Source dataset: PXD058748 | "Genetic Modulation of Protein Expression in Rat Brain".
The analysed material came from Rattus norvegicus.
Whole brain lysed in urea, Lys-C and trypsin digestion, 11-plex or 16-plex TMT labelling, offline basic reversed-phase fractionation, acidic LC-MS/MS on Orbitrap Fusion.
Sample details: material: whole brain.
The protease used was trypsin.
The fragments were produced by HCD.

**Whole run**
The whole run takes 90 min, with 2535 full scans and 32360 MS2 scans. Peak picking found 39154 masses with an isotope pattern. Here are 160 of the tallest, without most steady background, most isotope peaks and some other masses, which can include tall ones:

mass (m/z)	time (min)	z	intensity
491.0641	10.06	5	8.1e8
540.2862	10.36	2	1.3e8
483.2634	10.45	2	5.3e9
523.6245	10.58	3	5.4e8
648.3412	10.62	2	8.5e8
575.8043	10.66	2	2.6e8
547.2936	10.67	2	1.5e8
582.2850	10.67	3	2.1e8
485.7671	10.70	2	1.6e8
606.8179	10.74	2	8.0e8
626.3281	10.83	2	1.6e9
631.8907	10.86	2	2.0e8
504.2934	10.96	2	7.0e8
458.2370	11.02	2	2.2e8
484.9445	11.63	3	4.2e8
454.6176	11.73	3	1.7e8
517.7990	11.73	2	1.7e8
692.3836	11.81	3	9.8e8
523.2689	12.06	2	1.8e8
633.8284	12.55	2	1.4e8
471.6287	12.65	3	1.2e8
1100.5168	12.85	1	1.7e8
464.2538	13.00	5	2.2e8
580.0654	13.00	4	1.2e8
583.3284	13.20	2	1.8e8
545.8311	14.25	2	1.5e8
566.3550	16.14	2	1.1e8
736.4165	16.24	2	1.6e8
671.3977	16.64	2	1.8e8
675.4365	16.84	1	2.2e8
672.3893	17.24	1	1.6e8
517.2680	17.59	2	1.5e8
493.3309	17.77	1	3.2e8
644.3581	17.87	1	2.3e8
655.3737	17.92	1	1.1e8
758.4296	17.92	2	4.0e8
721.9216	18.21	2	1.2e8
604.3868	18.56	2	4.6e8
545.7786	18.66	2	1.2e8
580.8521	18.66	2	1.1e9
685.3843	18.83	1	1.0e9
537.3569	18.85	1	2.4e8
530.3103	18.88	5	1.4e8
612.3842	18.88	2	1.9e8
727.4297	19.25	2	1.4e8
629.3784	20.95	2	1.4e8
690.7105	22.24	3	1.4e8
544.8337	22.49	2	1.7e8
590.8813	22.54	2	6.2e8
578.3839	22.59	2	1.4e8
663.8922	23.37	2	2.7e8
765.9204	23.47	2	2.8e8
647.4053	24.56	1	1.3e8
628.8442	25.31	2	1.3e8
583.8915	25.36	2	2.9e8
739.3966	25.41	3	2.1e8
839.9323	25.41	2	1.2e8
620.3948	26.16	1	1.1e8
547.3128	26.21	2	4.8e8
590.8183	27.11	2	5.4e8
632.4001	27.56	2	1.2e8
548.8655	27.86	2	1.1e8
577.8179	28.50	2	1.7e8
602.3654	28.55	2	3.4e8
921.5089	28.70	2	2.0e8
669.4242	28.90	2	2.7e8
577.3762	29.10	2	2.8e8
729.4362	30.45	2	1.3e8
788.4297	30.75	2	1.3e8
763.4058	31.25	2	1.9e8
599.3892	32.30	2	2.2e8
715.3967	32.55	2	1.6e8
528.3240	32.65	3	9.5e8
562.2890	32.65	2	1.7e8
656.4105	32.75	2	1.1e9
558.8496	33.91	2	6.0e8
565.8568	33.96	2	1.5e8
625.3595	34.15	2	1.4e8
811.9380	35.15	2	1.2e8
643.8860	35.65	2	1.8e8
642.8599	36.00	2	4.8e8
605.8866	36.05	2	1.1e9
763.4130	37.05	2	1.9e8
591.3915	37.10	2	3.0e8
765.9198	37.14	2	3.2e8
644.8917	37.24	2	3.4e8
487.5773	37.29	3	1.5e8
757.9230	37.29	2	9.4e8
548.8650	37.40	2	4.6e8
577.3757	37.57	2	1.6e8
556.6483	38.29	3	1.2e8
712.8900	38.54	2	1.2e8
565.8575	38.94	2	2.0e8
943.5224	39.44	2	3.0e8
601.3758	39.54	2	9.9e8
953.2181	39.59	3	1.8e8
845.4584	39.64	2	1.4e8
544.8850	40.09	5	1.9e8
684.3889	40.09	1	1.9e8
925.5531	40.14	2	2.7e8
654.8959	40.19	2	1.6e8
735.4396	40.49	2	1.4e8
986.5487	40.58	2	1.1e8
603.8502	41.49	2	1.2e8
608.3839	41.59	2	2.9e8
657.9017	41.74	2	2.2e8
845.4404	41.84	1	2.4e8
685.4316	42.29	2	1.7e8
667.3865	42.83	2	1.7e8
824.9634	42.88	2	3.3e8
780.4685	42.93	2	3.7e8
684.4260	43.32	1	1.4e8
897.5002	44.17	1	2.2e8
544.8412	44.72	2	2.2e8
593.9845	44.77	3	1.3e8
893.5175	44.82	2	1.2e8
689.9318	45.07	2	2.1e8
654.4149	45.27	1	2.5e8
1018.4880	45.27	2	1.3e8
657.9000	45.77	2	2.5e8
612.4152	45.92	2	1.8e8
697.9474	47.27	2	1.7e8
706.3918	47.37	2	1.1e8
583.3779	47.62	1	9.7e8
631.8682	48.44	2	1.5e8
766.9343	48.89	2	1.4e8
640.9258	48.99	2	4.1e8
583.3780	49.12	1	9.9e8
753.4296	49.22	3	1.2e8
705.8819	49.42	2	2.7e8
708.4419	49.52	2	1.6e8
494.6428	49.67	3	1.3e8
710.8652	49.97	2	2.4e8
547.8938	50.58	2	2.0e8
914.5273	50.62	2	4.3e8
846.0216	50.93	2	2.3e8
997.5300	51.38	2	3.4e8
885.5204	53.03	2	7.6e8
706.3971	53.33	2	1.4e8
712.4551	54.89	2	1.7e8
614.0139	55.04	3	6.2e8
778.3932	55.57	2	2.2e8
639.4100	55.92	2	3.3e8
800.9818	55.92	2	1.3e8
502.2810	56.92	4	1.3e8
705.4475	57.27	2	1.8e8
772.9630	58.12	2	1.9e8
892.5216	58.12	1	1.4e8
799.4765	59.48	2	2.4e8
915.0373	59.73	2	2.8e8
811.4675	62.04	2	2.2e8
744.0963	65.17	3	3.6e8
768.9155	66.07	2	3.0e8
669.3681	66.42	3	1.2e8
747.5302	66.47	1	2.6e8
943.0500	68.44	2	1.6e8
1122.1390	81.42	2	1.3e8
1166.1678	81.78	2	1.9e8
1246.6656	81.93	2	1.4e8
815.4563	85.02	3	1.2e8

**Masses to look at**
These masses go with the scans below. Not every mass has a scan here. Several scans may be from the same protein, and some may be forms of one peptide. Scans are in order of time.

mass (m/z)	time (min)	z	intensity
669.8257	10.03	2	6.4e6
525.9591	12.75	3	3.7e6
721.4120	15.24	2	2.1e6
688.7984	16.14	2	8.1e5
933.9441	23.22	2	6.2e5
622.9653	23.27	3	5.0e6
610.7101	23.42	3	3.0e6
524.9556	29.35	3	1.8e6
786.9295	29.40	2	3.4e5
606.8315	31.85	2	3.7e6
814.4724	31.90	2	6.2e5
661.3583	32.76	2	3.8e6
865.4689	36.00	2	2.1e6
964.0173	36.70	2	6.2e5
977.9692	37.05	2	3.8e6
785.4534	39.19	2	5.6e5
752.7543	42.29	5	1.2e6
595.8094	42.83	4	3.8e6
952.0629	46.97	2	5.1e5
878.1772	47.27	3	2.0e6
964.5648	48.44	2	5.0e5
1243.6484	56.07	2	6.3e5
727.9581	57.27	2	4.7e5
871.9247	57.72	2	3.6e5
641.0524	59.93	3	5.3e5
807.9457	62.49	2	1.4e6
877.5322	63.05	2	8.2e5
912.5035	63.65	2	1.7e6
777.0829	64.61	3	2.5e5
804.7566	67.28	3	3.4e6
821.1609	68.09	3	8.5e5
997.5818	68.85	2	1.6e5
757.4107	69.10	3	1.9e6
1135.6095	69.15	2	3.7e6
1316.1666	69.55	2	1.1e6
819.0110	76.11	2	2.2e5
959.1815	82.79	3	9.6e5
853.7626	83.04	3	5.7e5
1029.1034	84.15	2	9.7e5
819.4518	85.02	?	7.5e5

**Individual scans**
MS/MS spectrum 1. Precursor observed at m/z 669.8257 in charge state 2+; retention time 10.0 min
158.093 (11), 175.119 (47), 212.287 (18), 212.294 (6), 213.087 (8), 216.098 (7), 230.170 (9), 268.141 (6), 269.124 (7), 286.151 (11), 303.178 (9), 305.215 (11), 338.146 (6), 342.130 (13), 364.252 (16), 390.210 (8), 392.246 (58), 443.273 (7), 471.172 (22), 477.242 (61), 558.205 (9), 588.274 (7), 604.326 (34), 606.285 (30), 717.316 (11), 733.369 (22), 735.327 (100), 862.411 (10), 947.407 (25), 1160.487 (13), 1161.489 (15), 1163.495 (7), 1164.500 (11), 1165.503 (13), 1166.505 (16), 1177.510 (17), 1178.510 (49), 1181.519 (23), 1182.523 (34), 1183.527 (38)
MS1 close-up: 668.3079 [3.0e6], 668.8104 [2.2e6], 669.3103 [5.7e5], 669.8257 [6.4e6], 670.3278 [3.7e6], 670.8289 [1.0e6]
Match: (tmtpro)-SPDEESSQR, near certain
From: Phosphofurin acidic cluster sorting protein 2 (Pacs2, D3ZJG4)
Interpreted peaks:
735.327  y6
477.242  y4
392.246  b1
175.119  y1
604.326  b3
606.285  y5
947.407  y8
471.172  PDEE internal
733.369  b4
364.252  a1
342.130  PDE internal
305.215  whole tag
286.151  y2-NH3
158.093  y1-NH3
717.316  y6-H2O
862.411  b5
558.205  PDEES internal
303.178  y2
390.210  y3
213.087  PD internal
588.274  y5-H2O
216.098  SQ internal

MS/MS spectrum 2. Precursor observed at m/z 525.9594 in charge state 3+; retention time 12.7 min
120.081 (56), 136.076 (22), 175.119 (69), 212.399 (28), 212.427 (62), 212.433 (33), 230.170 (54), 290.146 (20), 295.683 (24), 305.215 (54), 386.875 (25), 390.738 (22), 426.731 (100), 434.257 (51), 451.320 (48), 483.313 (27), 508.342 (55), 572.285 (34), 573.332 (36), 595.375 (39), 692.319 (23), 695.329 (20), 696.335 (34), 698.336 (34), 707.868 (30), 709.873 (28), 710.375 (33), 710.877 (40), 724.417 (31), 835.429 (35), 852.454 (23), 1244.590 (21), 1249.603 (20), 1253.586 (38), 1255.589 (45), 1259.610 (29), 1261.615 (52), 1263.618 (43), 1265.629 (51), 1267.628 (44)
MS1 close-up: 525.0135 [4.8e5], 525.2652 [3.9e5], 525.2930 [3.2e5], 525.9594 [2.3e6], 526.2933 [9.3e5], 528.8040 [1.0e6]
Match: (tmtpro)-ERFDESGK(tmtpro), near certain
From: Tubulin polymerization-promoting protein family member 3 (Tppp3, Q5PPN5)
Interpreted peaks:
426.731  b4²⁺
120.081  imm(F)
508.342  y2
305.215  whole tag
434.257  b1
451.320  y1
595.375  y3
573.332  b2-NH3
835.429  b4-NH3
724.417  y4
295.683  b2²⁺
852.454  b4

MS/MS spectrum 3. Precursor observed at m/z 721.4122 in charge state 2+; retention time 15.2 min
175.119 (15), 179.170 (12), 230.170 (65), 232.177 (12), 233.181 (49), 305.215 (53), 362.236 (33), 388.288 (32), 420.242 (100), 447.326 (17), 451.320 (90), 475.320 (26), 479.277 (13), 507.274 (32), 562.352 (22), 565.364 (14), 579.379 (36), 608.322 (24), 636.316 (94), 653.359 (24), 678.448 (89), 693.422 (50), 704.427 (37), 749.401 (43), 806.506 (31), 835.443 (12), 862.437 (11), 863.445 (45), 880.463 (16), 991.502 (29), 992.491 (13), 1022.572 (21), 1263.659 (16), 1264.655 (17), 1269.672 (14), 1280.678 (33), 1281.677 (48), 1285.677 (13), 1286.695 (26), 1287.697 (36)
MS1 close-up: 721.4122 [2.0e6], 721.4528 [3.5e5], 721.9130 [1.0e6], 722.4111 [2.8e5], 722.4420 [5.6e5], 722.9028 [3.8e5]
Match: (tmtpro)-DSELNQK(tmtpro), near certain
From: Structural maintenance of chromosomes protein 1A (Smc1a, Q9Z1M9)
Interpreted peaks:
420.242  b1
636.316  b3
451.320  y1
305.215  whole tag
693.422  y3
863.445  b5
749.401  b4
579.379  y2
507.274  b2
806.506  y4
991.502  b6
608.322  a3
562.352  y2-NH3
1022.572  y6
479.277  a2
835.443  a5

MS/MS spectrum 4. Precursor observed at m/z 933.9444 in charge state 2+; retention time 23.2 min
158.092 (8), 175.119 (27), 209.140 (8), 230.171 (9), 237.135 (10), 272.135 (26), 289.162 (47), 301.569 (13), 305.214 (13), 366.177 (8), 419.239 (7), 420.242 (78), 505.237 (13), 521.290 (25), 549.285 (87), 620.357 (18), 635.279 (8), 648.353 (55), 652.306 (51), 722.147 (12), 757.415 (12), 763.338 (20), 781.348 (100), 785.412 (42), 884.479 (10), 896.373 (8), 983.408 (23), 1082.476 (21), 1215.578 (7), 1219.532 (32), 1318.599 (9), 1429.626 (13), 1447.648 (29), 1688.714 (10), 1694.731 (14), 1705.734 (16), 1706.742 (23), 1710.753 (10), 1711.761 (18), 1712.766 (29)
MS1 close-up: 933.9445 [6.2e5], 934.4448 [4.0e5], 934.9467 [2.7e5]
Match: (tmtpro)-DEVHVSDEFSENR, near certain
From: Reticulon-4 (Rtn4, Q9JK11)
Interpreted peaks:
781.348  y6
549.285  b2
420.242  b1
648.353  b3
652.306  y5
289.162  y2
785.412  b4
1219.532  y10
1447.648  y12
175.119  y1
272.135  y2-NH3
521.290  a2
983.408  y8
1082.476  y9
763.338  y6-H2O
620.357  a3
505.237  y4
305.214  whole tag
1429.626  y12-H2O
757.415  a4
884.479  b5
237.135  VH internal
1318.599  y11
896.373  y7
209.140  VH-CO internal
366.177  EVH internal
158.092  y1-NH3
635.279  y5-NH3
1215.578  b8

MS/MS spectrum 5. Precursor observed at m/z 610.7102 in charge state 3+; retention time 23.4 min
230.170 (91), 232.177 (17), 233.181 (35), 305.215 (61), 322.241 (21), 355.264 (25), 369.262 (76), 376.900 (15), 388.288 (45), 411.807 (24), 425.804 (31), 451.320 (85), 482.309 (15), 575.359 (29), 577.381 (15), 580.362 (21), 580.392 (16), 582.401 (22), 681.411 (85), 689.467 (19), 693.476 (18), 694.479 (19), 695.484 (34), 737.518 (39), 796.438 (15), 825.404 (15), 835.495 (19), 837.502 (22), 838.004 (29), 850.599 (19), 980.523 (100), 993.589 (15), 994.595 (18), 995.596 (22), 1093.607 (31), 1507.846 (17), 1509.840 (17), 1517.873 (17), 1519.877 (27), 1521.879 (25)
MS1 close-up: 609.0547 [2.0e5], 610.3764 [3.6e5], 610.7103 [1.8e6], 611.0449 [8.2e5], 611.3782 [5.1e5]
Match: (tmtpro)-K(tmtpro)LPSDTEK(tmtpro), near certain
From: Reticulon-4 (Rtn4, Q9JK11)
Interpreted peaks:
980.523  y6
451.320  y1
681.411  y3
369.262  b1²⁺
305.215  whole tag
737.518  b1
425.804  b2²⁺
1093.607  y7
575.359  b5²⁺
580.362  y2
850.599  b2
796.438  y4

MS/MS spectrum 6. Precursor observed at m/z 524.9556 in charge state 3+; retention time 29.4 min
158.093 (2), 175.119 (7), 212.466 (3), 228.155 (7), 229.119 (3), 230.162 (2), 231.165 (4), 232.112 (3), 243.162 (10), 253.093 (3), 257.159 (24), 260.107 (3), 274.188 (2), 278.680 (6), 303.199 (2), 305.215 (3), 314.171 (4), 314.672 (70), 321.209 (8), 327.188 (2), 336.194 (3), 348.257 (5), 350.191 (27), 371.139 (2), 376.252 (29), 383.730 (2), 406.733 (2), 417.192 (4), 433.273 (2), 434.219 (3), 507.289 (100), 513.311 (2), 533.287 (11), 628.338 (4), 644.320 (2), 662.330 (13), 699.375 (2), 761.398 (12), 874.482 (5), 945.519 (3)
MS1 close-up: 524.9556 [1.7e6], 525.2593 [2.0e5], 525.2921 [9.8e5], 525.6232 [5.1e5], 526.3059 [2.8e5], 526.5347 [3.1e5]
Match: (tmtpro)-AHDALVEVC(cam)VR, near certain
From: Plexin-A1 (Plxna1, A0A8I6AGW9)
Interpreted peaks:
314.672  b3²⁺
376.252  b1
350.191  b4²⁺
257.159  b2²⁺
662.330  y5
761.398  y6
533.287  y4
175.119  y1
874.482  y7
348.257  a1
628.338  b3
417.192  y3-NH3
229.119  VE internal
260.107  VC(cam) internal
434.219  y3
232.112  VC(cam)-CO internal
945.519  y8
253.093  HD internal
305.215  whole tag
699.375  b4
513.311  b2
406.733  b5²⁺
644.320  y5-H2O
274.188  y2
158.093  y1-NH3

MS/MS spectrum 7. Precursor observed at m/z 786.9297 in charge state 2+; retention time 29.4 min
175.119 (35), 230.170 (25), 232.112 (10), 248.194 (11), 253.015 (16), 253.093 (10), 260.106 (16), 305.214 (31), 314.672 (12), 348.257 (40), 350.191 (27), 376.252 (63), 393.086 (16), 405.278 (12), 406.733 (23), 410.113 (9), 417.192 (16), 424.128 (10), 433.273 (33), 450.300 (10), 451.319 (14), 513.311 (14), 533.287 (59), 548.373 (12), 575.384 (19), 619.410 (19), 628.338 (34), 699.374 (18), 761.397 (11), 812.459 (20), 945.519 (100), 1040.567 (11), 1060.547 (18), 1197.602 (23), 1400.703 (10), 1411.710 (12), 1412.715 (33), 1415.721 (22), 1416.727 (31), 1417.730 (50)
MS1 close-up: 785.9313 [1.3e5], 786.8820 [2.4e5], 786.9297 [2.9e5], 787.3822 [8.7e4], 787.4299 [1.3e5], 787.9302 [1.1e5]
Same neutral mass as scan 6, at another charge and at about the same time. Shared peaks include scan 6's b2, b3, b4, b5²⁺, y1, y4, y6 and y8.
Match: (tmtpro)-AHDALVEVC(cam)VR, near certain
From: Plexin-A1 (Plxna1, A0A8I6AGW9)
Interpreted peaks:
945.519  y8
376.252  b1
533.287  y4
348.257  a1
175.119  y1
628.338  b3
305.214  whole tag
406.733  b5²⁺
1197.602  y10
812.459  b5
1060.547  y9
699.374  b4
417.192  y3-NH3
260.106  VC(cam) internal
513.311  b2
1040.567  b7
761.397  y6
253.093  HD internal
232.112  VC(cam)-CO internal

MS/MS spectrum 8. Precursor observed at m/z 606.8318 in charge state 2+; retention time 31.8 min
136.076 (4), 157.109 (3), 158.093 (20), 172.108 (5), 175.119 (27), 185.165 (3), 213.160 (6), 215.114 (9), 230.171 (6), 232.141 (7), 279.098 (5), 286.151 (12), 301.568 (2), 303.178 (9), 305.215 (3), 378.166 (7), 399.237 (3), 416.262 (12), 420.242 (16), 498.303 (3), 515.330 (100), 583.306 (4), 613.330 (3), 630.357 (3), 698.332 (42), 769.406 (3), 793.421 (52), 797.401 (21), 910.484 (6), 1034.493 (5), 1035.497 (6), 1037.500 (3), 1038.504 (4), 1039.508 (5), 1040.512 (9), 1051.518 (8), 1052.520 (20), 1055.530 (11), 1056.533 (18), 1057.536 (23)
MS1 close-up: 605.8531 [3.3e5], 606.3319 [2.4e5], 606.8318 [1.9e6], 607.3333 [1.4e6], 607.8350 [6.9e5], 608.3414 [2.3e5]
Match: (tmtpro)-DYDVLAGR, near certain
From: Teneurin transmembrane protein 4 (Tenm4, A0ABK0LJN5)
Interpreted peaks:
515.330  y5
793.421  y7
698.332  b3
175.119  y1
797.401  b4
158.093  y1-NH3
420.242  b1
286.151  y3-NH3
416.262  y4
303.178  y3
215.114  y2-NH3
232.141  y2
378.166  YDV internal
213.160  VL internal
910.484  b5
279.098  YD internal
136.076  imm(Y)
583.306  b2
399.237  y4-NH3
305.215  whole tag
630.357  y6
769.406  a4
613.330  y6-NH3
157.109  y1-H2O
498.303  y5-NH3
185.165  VL-CO internal

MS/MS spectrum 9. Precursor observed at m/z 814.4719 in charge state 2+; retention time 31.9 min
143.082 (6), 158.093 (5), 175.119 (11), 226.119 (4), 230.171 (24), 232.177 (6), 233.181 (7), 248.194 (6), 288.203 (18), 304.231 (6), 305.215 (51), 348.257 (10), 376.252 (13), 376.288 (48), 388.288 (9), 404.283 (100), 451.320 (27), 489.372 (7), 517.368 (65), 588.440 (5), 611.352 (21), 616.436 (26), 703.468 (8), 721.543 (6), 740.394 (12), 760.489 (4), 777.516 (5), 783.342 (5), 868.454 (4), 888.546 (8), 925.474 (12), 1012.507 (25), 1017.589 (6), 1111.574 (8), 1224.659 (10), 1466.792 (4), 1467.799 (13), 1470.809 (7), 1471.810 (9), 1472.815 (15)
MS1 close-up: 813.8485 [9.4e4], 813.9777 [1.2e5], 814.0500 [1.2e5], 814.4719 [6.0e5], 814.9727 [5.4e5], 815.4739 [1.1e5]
Match: (tmtpro)-VLVSGQEC(cam)K(tmtpro), near certain
From: Diacylglycerol kinase alpha (Dgka, P51556)
Interpreted peaks:
404.283  b1
517.368  b2
305.215  whole tag
376.288  a1
451.320  y1
616.436  b3
1012.507  y6
611.352  y2
740.394  y3
925.474  y5
1224.659  y8
703.468  b4
888.546  b6
1111.574  y7
489.372  a2
1017.589  b7
588.440  a3
760.489  b5
868.454  y4

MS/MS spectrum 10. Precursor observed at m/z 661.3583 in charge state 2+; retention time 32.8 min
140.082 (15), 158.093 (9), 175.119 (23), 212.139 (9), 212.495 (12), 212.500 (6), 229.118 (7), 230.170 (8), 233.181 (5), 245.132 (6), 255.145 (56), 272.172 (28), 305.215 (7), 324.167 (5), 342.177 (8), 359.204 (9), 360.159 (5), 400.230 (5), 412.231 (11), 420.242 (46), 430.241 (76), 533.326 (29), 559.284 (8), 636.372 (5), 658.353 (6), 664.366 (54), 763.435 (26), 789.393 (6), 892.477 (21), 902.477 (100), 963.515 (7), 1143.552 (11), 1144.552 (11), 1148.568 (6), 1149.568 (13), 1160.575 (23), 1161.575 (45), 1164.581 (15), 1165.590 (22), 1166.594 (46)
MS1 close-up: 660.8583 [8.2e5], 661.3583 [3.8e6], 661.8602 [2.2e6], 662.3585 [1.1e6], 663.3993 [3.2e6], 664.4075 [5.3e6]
Match: (tmtpro)-DLMVEASPR, near certain
From: Serine/threonine-protein phosphatase 2A 55 kDa regulatory subunit B alpha isoform (Ppp2r2a, P36876) (or a close relative)
Interpreted peaks:
902.477  y8
430.241  y4
255.145  y2-NH3
664.366  b3
420.242  b1
533.326  b2
272.172  y2
763.435  b4
175.119  y1
892.477  b5
412.231  y4-H2O
158.093  y1-NH3
359.204  y3
342.177  y3-NH3
559.284  y5
963.515  b6
229.118  VE internal
305.215  whole tag
789.393  y7
658.353  y6
245.132  LM internal
360.159  MVE internal
636.372  a3

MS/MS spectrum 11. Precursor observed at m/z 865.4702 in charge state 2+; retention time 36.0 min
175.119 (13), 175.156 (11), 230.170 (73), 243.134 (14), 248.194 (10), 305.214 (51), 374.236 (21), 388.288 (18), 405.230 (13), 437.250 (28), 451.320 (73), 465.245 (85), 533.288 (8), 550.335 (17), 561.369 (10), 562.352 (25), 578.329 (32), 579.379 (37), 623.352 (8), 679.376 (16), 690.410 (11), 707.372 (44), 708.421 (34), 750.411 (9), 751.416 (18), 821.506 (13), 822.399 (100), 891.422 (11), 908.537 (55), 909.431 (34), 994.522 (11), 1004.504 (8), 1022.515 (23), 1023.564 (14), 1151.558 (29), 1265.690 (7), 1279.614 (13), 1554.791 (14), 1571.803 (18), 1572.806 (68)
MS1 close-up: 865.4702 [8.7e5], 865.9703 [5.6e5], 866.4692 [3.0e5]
Match: (tmtpro)-C(cam)LEDSLEQK(tmtpro), near certain
From: Reticulon-4 (Rtn4, Q9JK11)
Interpreted peaks:
822.399  b4
465.245  b1
451.320  y1
908.537  y5
305.214  whole tag
707.372  b3
579.379  y2
708.421  y3
909.431  b5
578.329  b2
1151.558  b7
437.250  a1
562.352  y2-NH3
1022.515  b6
550.335  a2
679.376  a3
1023.564  y6
243.134  LE internal
1279.614  b8
821.506  y4
994.522  a6
690.410  y3-H2O
891.422  b5-H2O
561.369  y2-H2O
1004.504  b6-H2O
1265.690  y8

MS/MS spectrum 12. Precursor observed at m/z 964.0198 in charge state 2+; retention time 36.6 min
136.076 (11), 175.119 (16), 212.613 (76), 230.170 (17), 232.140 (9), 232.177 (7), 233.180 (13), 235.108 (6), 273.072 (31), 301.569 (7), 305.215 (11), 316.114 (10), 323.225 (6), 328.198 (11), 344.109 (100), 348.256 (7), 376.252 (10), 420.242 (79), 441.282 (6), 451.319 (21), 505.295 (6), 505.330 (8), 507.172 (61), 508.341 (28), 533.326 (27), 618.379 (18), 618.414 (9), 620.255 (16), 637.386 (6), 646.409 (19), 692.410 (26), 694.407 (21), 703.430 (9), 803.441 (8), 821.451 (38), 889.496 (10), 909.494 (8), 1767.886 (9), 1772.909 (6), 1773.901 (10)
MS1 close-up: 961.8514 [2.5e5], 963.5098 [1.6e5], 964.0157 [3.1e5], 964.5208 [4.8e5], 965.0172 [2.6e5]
Match: (tmtpro)-DLLGGEESQGEGK(tmtpro), near certain
From: Similar to paraneoplastic antigen (Predicted) (Cdr2l, A6HKM0)
Interpreted peaks:
420.242  b1
508.341  y2
533.326  b2
694.407  y4
451.319  y1
646.409  b3
305.215  whole tag
889.496  b6
316.114  GEE internal
703.430  b4
618.414  a3
505.330  a2
909.494  y6
637.386  y3

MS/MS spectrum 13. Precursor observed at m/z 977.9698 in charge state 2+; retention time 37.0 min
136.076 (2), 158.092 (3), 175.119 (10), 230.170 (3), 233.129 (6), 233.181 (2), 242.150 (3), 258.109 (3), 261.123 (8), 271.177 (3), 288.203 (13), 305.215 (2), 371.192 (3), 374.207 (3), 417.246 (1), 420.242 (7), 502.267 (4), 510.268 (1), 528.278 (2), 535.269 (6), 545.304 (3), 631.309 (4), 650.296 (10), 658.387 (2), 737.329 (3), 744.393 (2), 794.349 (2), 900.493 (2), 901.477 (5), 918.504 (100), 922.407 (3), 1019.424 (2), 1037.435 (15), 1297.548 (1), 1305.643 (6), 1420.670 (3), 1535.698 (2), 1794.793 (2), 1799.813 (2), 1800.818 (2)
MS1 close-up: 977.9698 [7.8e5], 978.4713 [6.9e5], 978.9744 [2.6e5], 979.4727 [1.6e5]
Match: (tmtpro)-DDDSGQDPYIQELR, near certain
From: Uroporphyrinogen III synthase (Uros, Q5XIF2)
Interpreted peaks:
918.504  y7
1037.435  b7
288.203  y2
175.119  y1
650.296  b3
261.123  PY internal
420.242  b1
535.269  b2
1305.643  y11
233.129  PY-CO internal
901.477  y7-NH3
631.309  PYIQE internal
502.267  PYIQ internal
374.207  PYI internal
371.192  IQE internal
545.304  y4
271.177  y2-NH3
922.407  b6
158.092  y1-NH3
1420.670  y12
737.329  b4
258.109  QE internal
242.150  IQ internal
1535.698  y13
1019.424  b7-H2O
658.387  y5
528.278  y4-NH3
136.076  imm(Y)
900.493  y7-H2O
794.349  b5
305.215  whole tag
744.393  PYIQEL internal
1297.548  b9
417.246  y3

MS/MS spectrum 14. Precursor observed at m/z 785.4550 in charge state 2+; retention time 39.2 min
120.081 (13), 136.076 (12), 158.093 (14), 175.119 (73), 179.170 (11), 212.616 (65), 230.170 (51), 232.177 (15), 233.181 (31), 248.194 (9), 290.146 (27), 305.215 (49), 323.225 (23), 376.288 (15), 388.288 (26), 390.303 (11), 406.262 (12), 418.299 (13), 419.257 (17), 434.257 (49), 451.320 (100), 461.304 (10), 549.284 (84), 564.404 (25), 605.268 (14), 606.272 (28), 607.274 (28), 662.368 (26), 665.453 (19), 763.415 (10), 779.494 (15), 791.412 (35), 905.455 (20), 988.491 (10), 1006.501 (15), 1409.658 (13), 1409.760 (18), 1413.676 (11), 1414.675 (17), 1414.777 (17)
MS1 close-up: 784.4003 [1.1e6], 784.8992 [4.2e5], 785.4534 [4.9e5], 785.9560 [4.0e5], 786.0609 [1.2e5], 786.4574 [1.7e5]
Match: (tmtpro)-EDLENTLK(tmtpro), near certain
From: receptor protein-tyrosine kinase (Axl, A0ABK0M838)
Interpreted peaks:
451.320  y1
549.284  b2
305.215  whole tag
434.257  b1
791.412  b4
662.368  b3
564.404  y2
905.455  b5
665.453  y3
1006.501  b6
779.494  y4
406.262  a1
988.491  b6-H2O
763.415  a4

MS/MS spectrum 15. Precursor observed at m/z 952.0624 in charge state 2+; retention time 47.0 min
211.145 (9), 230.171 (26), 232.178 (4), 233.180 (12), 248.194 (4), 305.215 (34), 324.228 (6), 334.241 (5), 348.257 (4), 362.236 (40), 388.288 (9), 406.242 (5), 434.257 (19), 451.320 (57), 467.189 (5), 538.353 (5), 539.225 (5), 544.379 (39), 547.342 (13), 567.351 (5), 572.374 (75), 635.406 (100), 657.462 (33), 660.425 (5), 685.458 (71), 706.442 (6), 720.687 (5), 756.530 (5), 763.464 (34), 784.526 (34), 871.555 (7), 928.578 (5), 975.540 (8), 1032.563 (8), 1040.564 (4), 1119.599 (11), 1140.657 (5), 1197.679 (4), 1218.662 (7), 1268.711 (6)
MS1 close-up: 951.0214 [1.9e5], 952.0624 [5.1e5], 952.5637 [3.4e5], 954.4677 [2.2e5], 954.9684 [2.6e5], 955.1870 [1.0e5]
Match: (tmtpro)-GPLIVSGPDGAPSK(tmtpro), near certain
From: Sodium- and chloride-dependent creatine transporter 1 (Slc6a8, P28570)
Interpreted peaks:
635.406  y3
572.374  b3
685.458  b4
451.320  y1
362.236  b1
544.379  a3
784.526  b5
763.464  y5
305.215  whole tag
657.462  a4
1119.599  y9
211.145  PL internal
1032.563  y8
975.540  y7
871.555  b6
1218.662  y10
706.442  y4
324.228  PLI internal
1268.711  b11
538.353  y2
928.578  b7
756.530  a5
567.351  PLIVSG internal
334.241  a1
1140.657  b9
1197.679  b10

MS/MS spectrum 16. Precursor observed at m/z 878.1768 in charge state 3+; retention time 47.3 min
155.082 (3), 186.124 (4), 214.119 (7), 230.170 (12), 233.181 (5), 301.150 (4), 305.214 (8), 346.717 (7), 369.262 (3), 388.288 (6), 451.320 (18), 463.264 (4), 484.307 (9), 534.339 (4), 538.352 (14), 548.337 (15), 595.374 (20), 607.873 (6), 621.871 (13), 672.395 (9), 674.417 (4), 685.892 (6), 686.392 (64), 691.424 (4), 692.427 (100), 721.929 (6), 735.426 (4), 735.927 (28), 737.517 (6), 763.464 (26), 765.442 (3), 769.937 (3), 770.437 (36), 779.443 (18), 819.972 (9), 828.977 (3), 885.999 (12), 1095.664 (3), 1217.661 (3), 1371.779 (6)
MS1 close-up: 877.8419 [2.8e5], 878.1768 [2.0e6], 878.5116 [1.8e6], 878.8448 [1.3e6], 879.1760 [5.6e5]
Match: (tmtpro)-K(tmtpro)TEQFEVSVNVAPGSK(tmtpro), near certain
From: Inter alpha-trypsin inhibitor, heavy chain 4 (Itih4, F7EYF5)
Interpreted peaks:
692.427  y4
686.392  b6²⁺
770.437  b8-H2O²⁺
735.927  b7²⁺
763.464  y5
595.374  y3
451.320  y1
779.443  b8²⁺
548.337  b4²⁺
538.352  y2
621.871  b5²⁺
885.999  b10²⁺
819.972  b9-H2O²⁺
484.307  b3²⁺
305.214  whole tag
346.717  y4²⁺
214.119  VN internal
737.517  b1
1371.779  b6
674.417  y4-H2O
301.150  SVN internal
186.124  VN-CO internal
369.262  b1²⁺
1095.664  b4
155.082  PG internal
828.977  b9²⁺

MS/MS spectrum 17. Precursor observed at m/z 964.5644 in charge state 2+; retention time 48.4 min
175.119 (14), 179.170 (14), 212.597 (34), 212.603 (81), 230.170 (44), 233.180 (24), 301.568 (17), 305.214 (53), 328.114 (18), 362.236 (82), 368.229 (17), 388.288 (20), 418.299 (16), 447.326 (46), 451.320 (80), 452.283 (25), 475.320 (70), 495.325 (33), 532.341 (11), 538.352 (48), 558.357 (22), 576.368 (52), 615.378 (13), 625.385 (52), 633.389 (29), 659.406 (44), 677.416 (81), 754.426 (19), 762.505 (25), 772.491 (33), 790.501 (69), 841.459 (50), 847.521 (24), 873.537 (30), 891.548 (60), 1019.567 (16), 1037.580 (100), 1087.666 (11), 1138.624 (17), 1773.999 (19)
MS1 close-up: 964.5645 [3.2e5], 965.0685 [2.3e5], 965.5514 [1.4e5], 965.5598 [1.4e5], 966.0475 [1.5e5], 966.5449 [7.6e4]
Match: (tmtpro)-GLTTLTPVSESSK(tmtpro), near certain
From: Sodium- and chloride-dependent creatine transporter 1 (Slc6a8, P28570)
Interpreted peaks:
1037.580  y7
362.236  b1
677.416  b4
451.320  y1
475.320  b2
790.501  b5
891.548  b6
305.214  whole tag
576.368  b3
625.385  y3
841.459  y5
538.352  y2
447.326  a2
659.406  b4-H2O
772.491  b5-H2O
873.537  b6-H2O
762.505  a5
558.357  b3-H2O
754.426  y4
1138.624  y8
1019.567  y7-H2O
1087.666  b8

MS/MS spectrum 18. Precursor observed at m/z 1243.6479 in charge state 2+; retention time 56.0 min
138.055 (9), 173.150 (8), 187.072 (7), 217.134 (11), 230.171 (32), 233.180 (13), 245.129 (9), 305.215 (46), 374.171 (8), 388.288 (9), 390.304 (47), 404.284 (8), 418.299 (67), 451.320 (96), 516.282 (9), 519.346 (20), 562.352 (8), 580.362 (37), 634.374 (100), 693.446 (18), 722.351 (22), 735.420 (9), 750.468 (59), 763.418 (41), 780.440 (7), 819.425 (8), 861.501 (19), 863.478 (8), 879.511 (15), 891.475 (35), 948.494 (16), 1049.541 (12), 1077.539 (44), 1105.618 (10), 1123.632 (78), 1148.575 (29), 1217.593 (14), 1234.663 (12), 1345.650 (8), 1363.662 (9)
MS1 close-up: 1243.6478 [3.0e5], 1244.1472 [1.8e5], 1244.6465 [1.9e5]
Match: (tmtpro)-LTDEQGEASQPFEGLEK(tmtpro), near certain
From: Autophagy related 2B (Atg2b, F1MAF8)
Interpreted peaks:
634.374  b3
451.320  y1
1123.632  y7
418.299  b1
750.468  y4
390.304  a1
305.215  whole tag
1077.539  b7
763.418  b4
580.362  y2
891.475  b5
1148.575  b8
519.346  b2
861.501  y5-H2O
693.446  y3
948.494  b6
879.511  y5
1217.593  b9-H2O
1049.541  a7
217.134  PF-CO internal
1105.618  y7-H2O
1363.662  b10
735.420  a4
245.129  PF internal
863.478  a5
374.171  PFE internal
1345.650  b10-H2O
562.352  y2-H2O
187.072  GE internal

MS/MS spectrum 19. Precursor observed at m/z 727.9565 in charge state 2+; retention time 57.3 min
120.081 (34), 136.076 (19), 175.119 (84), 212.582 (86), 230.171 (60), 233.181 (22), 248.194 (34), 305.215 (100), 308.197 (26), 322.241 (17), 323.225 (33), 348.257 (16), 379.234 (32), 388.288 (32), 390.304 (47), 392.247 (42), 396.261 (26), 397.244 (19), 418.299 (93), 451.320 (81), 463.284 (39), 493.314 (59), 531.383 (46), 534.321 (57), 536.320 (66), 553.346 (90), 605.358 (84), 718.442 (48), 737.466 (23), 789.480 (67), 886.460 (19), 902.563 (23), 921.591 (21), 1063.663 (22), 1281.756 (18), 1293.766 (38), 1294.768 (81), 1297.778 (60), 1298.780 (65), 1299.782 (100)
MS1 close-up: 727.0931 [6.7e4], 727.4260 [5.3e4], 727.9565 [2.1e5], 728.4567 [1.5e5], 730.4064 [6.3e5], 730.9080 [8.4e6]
Match: (tmtpro)-SAAAIALPPIAR, near certain
From: Lipopolysaccharide-responsive and beige-like anchor protein (Lrba, A0A0G2JYR4)
Interpreted peaks:
305.215  whole tag
553.346  y5
605.358  b4
175.119  y1
789.480  b6
536.320  y5-NH3
534.321  b3
718.442  b5
392.247  b1
463.284  b2
379.234  ALPP internal
308.197  LPP internal
737.466  y7
902.563  b7
1063.663  y11
921.591  y9

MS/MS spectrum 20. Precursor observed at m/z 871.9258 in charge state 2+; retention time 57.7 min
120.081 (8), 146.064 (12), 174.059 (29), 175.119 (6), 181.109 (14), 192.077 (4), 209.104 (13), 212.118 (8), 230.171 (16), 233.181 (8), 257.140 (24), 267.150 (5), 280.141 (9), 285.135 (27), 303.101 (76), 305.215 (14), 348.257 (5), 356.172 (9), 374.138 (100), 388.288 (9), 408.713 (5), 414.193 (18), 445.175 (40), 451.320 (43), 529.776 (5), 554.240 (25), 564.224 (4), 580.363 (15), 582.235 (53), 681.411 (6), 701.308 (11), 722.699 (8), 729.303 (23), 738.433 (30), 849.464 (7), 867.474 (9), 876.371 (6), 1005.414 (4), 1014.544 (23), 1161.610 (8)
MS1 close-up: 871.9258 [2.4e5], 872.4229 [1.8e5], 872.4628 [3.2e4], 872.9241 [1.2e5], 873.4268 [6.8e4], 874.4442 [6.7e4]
Match: (ac)-MEAAHFFEGTEK(tmtpro), near certain
From: S-adenosylmethionine decarboxylase proenzyme (Amd1, P17708)
Interpreted peaks:
374.138  b3
303.101  b2
582.235  b5
451.320  y1
445.175  b4
738.433  y4
174.059  b1
285.135  HF internal
554.240  a5
257.140  HF-CO internal
1014.544  y6
729.303  b6
580.363  y2
305.215  whole tag
181.109  AH-CO internal
209.104  AH internal
146.064  a1
701.308  a6
356.172  AHF internal
867.474  y5
280.141  AAH internal
120.081  imm(F)
1161.610  y7
849.464  y5-H2O
681.411  y3
876.371  b7
1005.414  b8
564.224  b5-H2O

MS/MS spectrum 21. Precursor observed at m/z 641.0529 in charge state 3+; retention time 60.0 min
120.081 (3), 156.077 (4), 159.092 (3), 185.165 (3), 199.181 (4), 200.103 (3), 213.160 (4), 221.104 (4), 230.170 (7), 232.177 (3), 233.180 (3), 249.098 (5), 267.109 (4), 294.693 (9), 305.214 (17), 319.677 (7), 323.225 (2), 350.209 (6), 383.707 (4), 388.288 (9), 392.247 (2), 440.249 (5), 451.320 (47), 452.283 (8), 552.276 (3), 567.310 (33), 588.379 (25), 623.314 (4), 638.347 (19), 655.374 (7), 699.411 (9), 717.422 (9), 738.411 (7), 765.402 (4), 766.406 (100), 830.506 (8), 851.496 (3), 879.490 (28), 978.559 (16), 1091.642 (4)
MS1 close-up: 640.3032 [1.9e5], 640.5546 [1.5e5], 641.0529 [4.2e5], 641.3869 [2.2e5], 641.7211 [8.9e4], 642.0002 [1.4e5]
Match: (tmtpro)-VGQQLM(ox)PLPSVK(tmtpro), long shot
From: F-box and WD-40 domain protein 11 (Predicted) (Fbxw11_predicted, A6HDF8), if the peptide is right
Interpreted peaks:
451.320  y1
305.214  whole tag
699.411  b4-H2O
717.422  b4
830.506  b5
1091.642  y7

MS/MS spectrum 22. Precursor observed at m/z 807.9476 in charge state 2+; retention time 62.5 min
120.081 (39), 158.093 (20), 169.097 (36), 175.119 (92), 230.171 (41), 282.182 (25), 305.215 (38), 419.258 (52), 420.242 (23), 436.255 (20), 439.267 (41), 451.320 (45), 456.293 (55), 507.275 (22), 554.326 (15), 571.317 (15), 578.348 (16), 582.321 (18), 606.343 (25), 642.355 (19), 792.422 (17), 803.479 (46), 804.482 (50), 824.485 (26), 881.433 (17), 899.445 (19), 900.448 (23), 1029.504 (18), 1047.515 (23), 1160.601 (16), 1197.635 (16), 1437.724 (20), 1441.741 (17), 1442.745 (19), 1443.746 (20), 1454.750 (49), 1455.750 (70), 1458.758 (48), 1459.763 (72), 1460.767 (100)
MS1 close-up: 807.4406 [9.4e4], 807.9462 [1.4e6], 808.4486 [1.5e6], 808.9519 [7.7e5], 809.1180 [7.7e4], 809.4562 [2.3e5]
Match: (tmtpro)-NYTESFLPALR, near certain
From: Selenocysteine-specific elongation factor (Eefsec, A0A8I6AN39)
Interpreted peaks:
175.119  y1
456.293  y4
419.258  b1
803.479  y7
439.267  y4-NH3
120.081  imm(F)
305.215  whole tag
282.182  LPA internal
158.093  y1-NH3
899.445  b5
582.321  b2
881.433  b5-H2O
554.326  a2

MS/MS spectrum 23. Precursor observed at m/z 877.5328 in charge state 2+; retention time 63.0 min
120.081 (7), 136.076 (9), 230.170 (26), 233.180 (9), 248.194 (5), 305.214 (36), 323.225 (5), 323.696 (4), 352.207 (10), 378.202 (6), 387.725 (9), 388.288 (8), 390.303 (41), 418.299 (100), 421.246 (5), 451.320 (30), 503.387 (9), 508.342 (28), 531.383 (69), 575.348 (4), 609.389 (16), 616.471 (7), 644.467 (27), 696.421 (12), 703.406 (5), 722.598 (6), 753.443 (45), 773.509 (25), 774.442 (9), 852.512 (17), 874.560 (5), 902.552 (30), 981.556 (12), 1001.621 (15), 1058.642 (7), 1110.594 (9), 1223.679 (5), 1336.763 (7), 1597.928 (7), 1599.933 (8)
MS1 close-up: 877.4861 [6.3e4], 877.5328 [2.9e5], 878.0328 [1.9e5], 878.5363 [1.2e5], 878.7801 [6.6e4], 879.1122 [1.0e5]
Match: (tmtpro)-LLLEEVGSTGK(tmtpro), near certain
From: Double zinc ribbon and ankyrin repeat-containing protein 1 (Dzank1, D4A039)
Interpreted peaks:
418.299  b1
531.383  b2
753.443  y5
390.303  a1
305.214  whole tag
902.552  b5
451.320  y1
508.342  y2
644.467  b3
773.509  b4
852.512  y6
609.389  y3
1001.621  b6
696.421  y4
981.556  y7
1110.594  y8
503.387  a2
616.471  a3
1058.642  b7
1336.763  y10
874.560  a5
1223.679  y9

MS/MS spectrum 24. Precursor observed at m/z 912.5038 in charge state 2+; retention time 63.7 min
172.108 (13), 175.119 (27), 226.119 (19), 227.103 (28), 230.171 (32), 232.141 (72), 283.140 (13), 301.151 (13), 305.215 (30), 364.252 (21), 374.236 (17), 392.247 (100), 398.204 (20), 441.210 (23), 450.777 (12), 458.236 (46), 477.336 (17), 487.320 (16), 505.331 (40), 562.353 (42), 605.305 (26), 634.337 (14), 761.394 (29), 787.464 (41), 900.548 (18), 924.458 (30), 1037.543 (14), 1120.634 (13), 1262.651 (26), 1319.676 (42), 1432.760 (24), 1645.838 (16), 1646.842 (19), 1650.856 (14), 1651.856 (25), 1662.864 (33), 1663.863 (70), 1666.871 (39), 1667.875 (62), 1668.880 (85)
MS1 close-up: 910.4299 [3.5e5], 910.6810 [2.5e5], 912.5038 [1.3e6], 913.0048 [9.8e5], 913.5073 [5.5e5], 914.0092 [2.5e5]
Match: (tmtpro)-SLGPQLYGVFPEGR, near certain
From: Choline/ethanolamine kinase (Chkb, O54783)
Interpreted peaks:
392.247  b1
232.141  y2
458.236  y4
1319.676  y12
562.353  b3
787.464  b5
505.331  b2
924.458  y8
305.215  whole tag
761.394  y7
227.103  PE internal
175.119  y1
1262.651  y11
605.305  y5
1432.760  y13
441.210  y4-NH3
364.252  a1
226.119  PQ internal
900.548  b6
477.336  a2
487.320  b2-H2O
1037.543  y9
283.140  GPQ internal
1120.634  b8

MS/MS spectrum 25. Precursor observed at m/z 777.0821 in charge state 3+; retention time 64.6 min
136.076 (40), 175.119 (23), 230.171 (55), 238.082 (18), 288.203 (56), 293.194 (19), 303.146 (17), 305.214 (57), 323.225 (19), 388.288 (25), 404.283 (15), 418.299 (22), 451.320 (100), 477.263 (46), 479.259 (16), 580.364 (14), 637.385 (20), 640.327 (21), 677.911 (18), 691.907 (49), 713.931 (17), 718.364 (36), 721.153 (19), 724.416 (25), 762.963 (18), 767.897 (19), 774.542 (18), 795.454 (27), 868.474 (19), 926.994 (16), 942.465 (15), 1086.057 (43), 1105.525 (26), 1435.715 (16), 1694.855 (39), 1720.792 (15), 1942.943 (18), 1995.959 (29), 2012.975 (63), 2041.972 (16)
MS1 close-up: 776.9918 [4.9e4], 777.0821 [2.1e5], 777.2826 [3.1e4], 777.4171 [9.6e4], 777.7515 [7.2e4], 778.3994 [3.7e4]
Match: (tmtpro)-GDYYRYLAEVASGEK(tmtpro), near certain
From: 14-3-3 protein eta (Ywhah, P68511)
Interpreted peaks:
451.320  y1
305.214  whole tag
477.263  b2
136.076  imm(Y)
718.364  b9²⁺
795.454  y5
1105.525  b6-NH3
724.416  y4
640.327  b3
637.385  y3
767.897  b10²⁺
1435.715  b9
926.994  y13²⁺
942.465  b5-NH3
580.364  y2

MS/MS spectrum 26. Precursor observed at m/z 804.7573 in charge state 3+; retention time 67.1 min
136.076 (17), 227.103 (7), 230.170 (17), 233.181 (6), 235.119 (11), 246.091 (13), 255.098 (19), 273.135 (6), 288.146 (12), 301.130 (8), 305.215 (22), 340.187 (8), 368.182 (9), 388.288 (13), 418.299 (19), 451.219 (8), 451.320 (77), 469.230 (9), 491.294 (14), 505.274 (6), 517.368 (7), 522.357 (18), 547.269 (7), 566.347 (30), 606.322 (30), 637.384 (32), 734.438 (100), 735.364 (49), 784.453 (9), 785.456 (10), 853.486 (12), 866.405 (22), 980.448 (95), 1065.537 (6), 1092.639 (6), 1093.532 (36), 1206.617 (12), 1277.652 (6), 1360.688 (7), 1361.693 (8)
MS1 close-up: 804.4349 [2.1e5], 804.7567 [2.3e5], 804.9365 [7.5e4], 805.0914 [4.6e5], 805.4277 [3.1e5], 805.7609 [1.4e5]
Match: (tmtpro)-WDEMNILATYHPADK(tmtpro), near certain
From: Protein phosphatase inhibitor 2 (Ppp1r2, P50411)
Interpreted peaks:
734.438  y4
980.448  b5
451.320  y1
735.364  b3
1093.532  b6
637.384  y3
606.322  b2
566.347  y2
305.215  whole tag
866.405  b4
136.076  imm(Y)
491.294  b1
246.091  MN internal
1206.617  b7
853.486  y5-H2O
235.119  HP internal
301.130  YH internal
1361.693  b9-H2O isotope
1360.688  b9-H2O
273.135  YH-CO internal
1277.652  b8
1065.537  a6

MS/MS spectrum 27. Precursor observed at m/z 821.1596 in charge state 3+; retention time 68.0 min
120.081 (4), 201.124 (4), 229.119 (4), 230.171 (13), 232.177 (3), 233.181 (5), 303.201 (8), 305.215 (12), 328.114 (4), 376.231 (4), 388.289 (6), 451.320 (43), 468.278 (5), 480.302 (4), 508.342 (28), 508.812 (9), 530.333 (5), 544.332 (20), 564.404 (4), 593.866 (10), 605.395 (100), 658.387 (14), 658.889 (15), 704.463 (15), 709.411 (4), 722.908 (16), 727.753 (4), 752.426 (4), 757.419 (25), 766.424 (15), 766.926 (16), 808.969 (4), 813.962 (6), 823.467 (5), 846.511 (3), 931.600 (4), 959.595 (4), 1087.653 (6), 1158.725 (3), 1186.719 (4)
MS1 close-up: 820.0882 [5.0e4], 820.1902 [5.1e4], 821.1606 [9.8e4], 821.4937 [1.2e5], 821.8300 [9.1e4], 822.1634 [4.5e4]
Match: (tmtpro)-RGSALGIGAVEESLIVPGK(tmtpro), near certain
From: Rap1 GTPase-activating protein (Rap1gap, A0A8I5ZN32)
Interpreted peaks:
605.395  y3
451.320  y1
508.342  y2
757.419  b13-H2O²⁺
544.332  b9²⁺
722.908  b12²⁺
766.926  b13²⁺ isotope
658.889  b11²⁺ isotope
704.463  y4
766.424  b13²⁺
658.387  b11²⁺
305.215  whole tag
593.866  b10²⁺
508.812  b8²⁺
303.201  y3²⁺
813.962  b14-H2O²⁺
1087.653  b9
201.124  SL internal
480.302  b7²⁺
959.595  b7
1186.719  b10
229.119  VE internal
931.600  a7
846.511  b6
1158.725  a10

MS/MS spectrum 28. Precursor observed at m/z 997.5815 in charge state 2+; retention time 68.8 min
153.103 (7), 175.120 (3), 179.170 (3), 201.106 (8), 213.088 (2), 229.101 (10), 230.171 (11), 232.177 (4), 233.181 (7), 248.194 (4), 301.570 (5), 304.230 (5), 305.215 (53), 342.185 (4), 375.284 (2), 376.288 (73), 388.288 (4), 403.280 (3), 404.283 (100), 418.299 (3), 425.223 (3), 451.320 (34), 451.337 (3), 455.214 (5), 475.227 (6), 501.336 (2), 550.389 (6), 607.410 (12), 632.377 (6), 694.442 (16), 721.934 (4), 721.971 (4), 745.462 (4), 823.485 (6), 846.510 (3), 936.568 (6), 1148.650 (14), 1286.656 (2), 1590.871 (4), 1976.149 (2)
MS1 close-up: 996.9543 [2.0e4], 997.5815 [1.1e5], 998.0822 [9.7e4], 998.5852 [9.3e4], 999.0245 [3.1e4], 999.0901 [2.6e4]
Match: (tmtpro)-VPMITPDLESGVK(tmtpro), near certain
From: a variant or close relative of Plexin-A1 (Plxna1, A0A8I6AGW9)
Interpreted peaks:
404.283  b1
376.288  a1
305.215  whole tag
451.320  y1
694.442  y4
1148.650  y8
607.410  y3
229.101  PM internal
201.106  PM-CO internal
632.377  b3
823.485  y5
936.568  y6
550.389  y2
455.214  PDLE internal
745.462  b4
1590.871  y12
342.185  PMI internal
846.510  b5
501.336  b2
213.088  PD internal

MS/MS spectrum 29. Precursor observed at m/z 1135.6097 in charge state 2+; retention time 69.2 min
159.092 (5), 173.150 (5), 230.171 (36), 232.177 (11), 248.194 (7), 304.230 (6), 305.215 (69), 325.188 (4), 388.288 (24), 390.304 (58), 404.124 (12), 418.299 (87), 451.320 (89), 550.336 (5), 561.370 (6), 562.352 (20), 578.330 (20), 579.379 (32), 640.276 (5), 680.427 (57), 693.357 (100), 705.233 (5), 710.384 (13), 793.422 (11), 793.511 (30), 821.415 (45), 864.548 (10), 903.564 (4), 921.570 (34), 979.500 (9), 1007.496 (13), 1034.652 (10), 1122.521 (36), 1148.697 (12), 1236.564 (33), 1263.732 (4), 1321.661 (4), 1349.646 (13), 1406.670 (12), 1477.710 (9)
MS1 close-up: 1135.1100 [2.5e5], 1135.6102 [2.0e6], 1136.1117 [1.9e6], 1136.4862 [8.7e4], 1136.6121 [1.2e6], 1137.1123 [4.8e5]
Match: (tmtpro)-IC(cam)DQWDNLGALTQK(tmtpro), near certain
From: Alpha-actinin-1 (Actn1, Q9Z1P2)
Interpreted peaks:
693.357  b3
451.320  y1
418.299  b1
305.215  whole tag
390.304  a1
680.427  y3
821.415  b4
1122.521  b6
921.570  y6
1236.564  b7
579.379  y2
793.511  y4
578.330  b2
562.352  y2-NH3
1349.646  b8
1007.496  b5
404.124  C(cam)DQ internal
1148.697  y8
1406.670  b9
793.422  a4
864.548  y5
1034.652  y7
979.500  a5
1477.710  b10
561.370  y2-H2O
159.092  imm(W)
550.336  a2
1321.661  a8
903.564  y6-H2O
1263.732  y9

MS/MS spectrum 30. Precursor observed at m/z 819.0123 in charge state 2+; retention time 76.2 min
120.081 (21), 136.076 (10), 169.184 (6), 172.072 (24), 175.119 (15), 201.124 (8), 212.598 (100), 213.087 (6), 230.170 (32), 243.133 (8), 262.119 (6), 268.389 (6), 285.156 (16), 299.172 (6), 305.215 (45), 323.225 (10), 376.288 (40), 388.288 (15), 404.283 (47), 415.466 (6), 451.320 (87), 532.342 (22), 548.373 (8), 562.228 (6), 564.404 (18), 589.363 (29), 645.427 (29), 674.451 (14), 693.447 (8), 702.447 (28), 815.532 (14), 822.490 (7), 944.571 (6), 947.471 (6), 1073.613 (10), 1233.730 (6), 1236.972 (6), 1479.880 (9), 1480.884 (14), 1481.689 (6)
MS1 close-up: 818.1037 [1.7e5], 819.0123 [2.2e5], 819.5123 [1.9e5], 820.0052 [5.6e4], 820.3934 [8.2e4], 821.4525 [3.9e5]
Match: (tmtpro)-VQGILEELK(tmtpro), near certain
From: LAS1-like, ribosome biogenesis factor (Las1l, A0A096MJM8)
Interpreted peaks:
451.320  y1
404.283  b1
305.215  whole tag
376.288  a1
589.363  b3
702.447  b4
532.342  b2
564.404  y2
674.451  a4
815.532  b5
1073.613  b7
693.447  y3
243.133  LE internal
822.490  y4
944.571  b6
299.172  QGI internal
1233.730  y8

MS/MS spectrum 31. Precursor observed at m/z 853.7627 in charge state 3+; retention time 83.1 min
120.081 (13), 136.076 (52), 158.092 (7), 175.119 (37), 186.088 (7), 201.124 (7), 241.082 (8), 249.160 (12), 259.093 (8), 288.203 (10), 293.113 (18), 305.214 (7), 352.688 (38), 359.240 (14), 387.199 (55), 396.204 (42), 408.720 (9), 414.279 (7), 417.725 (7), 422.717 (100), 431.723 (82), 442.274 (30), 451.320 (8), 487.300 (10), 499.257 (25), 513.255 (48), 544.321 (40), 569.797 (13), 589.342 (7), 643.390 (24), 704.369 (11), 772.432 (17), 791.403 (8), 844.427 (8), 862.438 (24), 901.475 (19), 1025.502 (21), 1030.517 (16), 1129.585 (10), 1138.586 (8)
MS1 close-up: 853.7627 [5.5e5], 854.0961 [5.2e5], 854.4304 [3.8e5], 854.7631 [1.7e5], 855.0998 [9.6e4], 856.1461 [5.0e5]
Match: (tmtpro)-HFDSAYLYEVEEEVGQAIR, near certain
From: 3-alpha-hydroxysteroid dehydrogenase (Akr1c9, P23457)
Interpreted peaks:
422.717  b5-H2O²⁺
431.723  b5²⁺
387.199  b4-H2O²⁺
136.076  imm(Y)
513.255  b6²⁺
396.204  b4²⁺
544.321  y5
352.688  b3²⁺
175.119  y1
442.274  b1
643.390  y6
862.438  b5
1025.502  b6
901.475  y8
293.113  YE internal
772.432  y7
1030.517  y9
359.240  y3
120.081  imm(F)
569.797  b7²⁺
704.369  b3
487.300  y4
288.203  y2
1129.585  y10
844.427  b5-H2O
1138.586  b7
259.093  EE internal
241.082  EE-H2O internal
791.403  b4
414.279  a1
158.092  y1-NH3
186.088  GQ internal
589.342  b2
305.214  whole tag

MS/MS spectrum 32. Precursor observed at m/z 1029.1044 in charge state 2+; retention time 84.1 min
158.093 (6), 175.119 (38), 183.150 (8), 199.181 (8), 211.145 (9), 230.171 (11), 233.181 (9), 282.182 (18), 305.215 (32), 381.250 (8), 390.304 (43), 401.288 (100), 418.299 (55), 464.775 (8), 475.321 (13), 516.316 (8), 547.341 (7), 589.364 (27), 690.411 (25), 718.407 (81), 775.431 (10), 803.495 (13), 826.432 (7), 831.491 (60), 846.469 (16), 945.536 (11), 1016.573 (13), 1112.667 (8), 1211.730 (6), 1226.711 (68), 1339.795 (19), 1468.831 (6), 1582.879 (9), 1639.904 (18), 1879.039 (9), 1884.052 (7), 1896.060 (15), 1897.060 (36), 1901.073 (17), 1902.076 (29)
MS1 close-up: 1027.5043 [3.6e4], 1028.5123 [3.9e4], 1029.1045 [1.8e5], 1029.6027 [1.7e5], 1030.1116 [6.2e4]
Match: (tmtpro)-LGNELPLAVASTADLIR, near certain
From: LAS1-like, ribosome biogenesis factor (Las1l, A0A096MJM8)
Interpreted peaks:
401.288  y3
718.407  b4
1226.711  y12
831.491  b5
418.299  b1
390.304  a1
175.119  y1
305.215  whole tag
589.364  b3
690.411  a4
1339.795  y13
282.182  PLA internal
1639.904  y16
846.469  y8
475.321  b2
803.495  a5
1016.573  y10
945.536  y9
775.431  y7
1582.879  y15
211.145  LP internal
516.316  y4
1112.667  b8
381.250  PLAV internal
183.150  LP-CO internal
158.093  y1-NH3
1468.831  y14
1211.730  b9

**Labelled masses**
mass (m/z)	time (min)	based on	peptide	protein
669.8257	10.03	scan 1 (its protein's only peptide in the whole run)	(tmtpro)-SPDEESSQR	Pacs2 (rests on one peptide)
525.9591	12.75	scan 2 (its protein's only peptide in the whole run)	(tmtpro)-ERFDESGK(tmtpro)	Tppp3 (rests on one peptide)
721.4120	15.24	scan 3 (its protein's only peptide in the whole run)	(tmtpro)-DSELNQK(tmtpro)	Smc1a (rests on one peptide)
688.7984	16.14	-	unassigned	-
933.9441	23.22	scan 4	(tmtpro)-DEVHVSDEFSENR	Rtn4
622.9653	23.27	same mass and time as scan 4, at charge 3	(tmtpro)-DEVHVSDEFSENR	Rtn4
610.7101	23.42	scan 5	(tmtpro)-K(tmtpro)LPSDTEK(tmtpro)	Rtn4
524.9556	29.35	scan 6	(tmtpro)-AHDALVEVC(cam)VR	Plxna1
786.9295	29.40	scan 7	(tmtpro)-AHDALVEVC(cam)VR	Plxna1
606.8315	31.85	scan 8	(tmtpro)-DYDVLAGR	Tenm4
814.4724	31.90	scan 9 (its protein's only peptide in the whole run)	(tmtpro)-VLVSGQEC(cam)K(tmtpro)	Dgka (rests on one peptide)
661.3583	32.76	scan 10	(tmtpro)-DLMVEASPR	Ppp2r2a (or a close relative)
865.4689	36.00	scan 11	(tmtpro)-C(cam)LEDSLEQK(tmtpro)	Rtn4
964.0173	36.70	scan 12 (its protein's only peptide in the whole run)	(tmtpro)-DLLGGEESQGEGK(tmtpro)	Cdr2l (rests on one peptide)
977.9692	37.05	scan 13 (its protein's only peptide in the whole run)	(tmtpro)-DDDSGQDPYIQELR	Uros (rests on one peptide)
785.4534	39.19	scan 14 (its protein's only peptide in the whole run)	(tmtpro)-EDLENTLK(tmtpro)	Axl (rests on one peptide)
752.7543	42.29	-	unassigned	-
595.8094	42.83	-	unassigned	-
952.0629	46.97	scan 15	(tmtpro)-GPLIVSGPDGAPSK(tmtpro)	Slc6a8
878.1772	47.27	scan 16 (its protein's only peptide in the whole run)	(tmtpro)-K(tmtpro)TEQFEVSVNVAPGSK(tmtpro)	Itih4 (rests on one peptide)
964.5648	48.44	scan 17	(tmtpro)-GLTTLTPVSESSK(tmtpro)	Slc6a8
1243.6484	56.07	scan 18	(tmtpro)-LTDEQGEASQPFEGLEK(tmtpro)	Atg2b
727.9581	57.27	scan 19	(tmtpro)-SAAAIALPPIAR	Lrba
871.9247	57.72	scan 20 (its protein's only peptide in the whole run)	(ac)-MEAAHFFEGTEK(tmtpro)	Amd1 (rests on one peptide)
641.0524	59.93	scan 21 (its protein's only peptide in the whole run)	(tmtpro)-VGQQLM(ox)PLPSVK(tmtpro) (only a guess)	F-box and WD-40 domain protein 11 (Predicted) (A6HDF8), if the peptide is right (rests on one peptide)
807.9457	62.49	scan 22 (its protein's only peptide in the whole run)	(tmtpro)-NYTESFLPALR	Eefsec (rests on one peptide)
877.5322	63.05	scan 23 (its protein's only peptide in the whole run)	(tmtpro)-LLLEEVGSTGK(tmtpro)	Dzank1 (rests on one peptide)
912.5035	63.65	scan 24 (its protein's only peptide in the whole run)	(tmtpro)-SLGPQLYGVFPEGR	Chkb (rests on one peptide)
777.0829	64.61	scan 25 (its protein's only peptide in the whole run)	(tmtpro)-GDYYRYLAEVASGEK(tmtpro)	Ywhah (rests on one peptide)
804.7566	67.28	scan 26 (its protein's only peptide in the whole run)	(tmtpro)-WDEMNILATYHPADK(tmtpro)	Ppp1r2 (rests on one peptide)
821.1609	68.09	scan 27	(tmtpro)-RGSALGIGAVEESLIVPGK(tmtpro)	Rap1gap
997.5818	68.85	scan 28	(tmtpro)-VPMITPDLESGVK(tmtpro)	a variant or close relative of Plxna1
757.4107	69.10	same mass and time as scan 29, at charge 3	(tmtpro)-IC(cam)DQWDNLGALTQK(tmtpro)	Actn1
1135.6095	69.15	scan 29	(tmtpro)-IC(cam)DQWDNLGALTQK(tmtpro)	Actn1
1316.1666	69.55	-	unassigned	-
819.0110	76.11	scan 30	(tmtpro)-VQGILEELK(tmtpro)	Las1l
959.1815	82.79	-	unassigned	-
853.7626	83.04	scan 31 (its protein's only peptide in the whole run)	(tmtpro)-HFDSAYLYEVEEEVGQAIR	Akr1c9 (rests on one peptide)
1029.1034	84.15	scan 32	(tmtpro)-LGNELPLAVASTADLIR	Las1l
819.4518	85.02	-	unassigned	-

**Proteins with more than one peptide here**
- Scans 4, 5 and 11: 3 peptides of Reticulon-4 (Rtn4, Q9JK11). These scans cover residues 403-411, 901-913 and 951-958 of its 1163 residues.
- Scans 6, 7 and 28: 2 peptides of Plexin-A1 (Plxna1, A0A8I6AGW9) or of its close relatives.
- Scans 15 and 17: 2 peptides of Sodium- and chloride-dependent creatine transporter 1 (Slc6a8, P28570). These scans cover residues 20-33 and 615-627 of its 635 residues.
- Scans 30 and 32: 2 peptides of LAS1-like, ribosome biogenesis factor (Las1l, A0A096MJM8). These scans cover residues 65-81 and 288-296 of its 778 residues.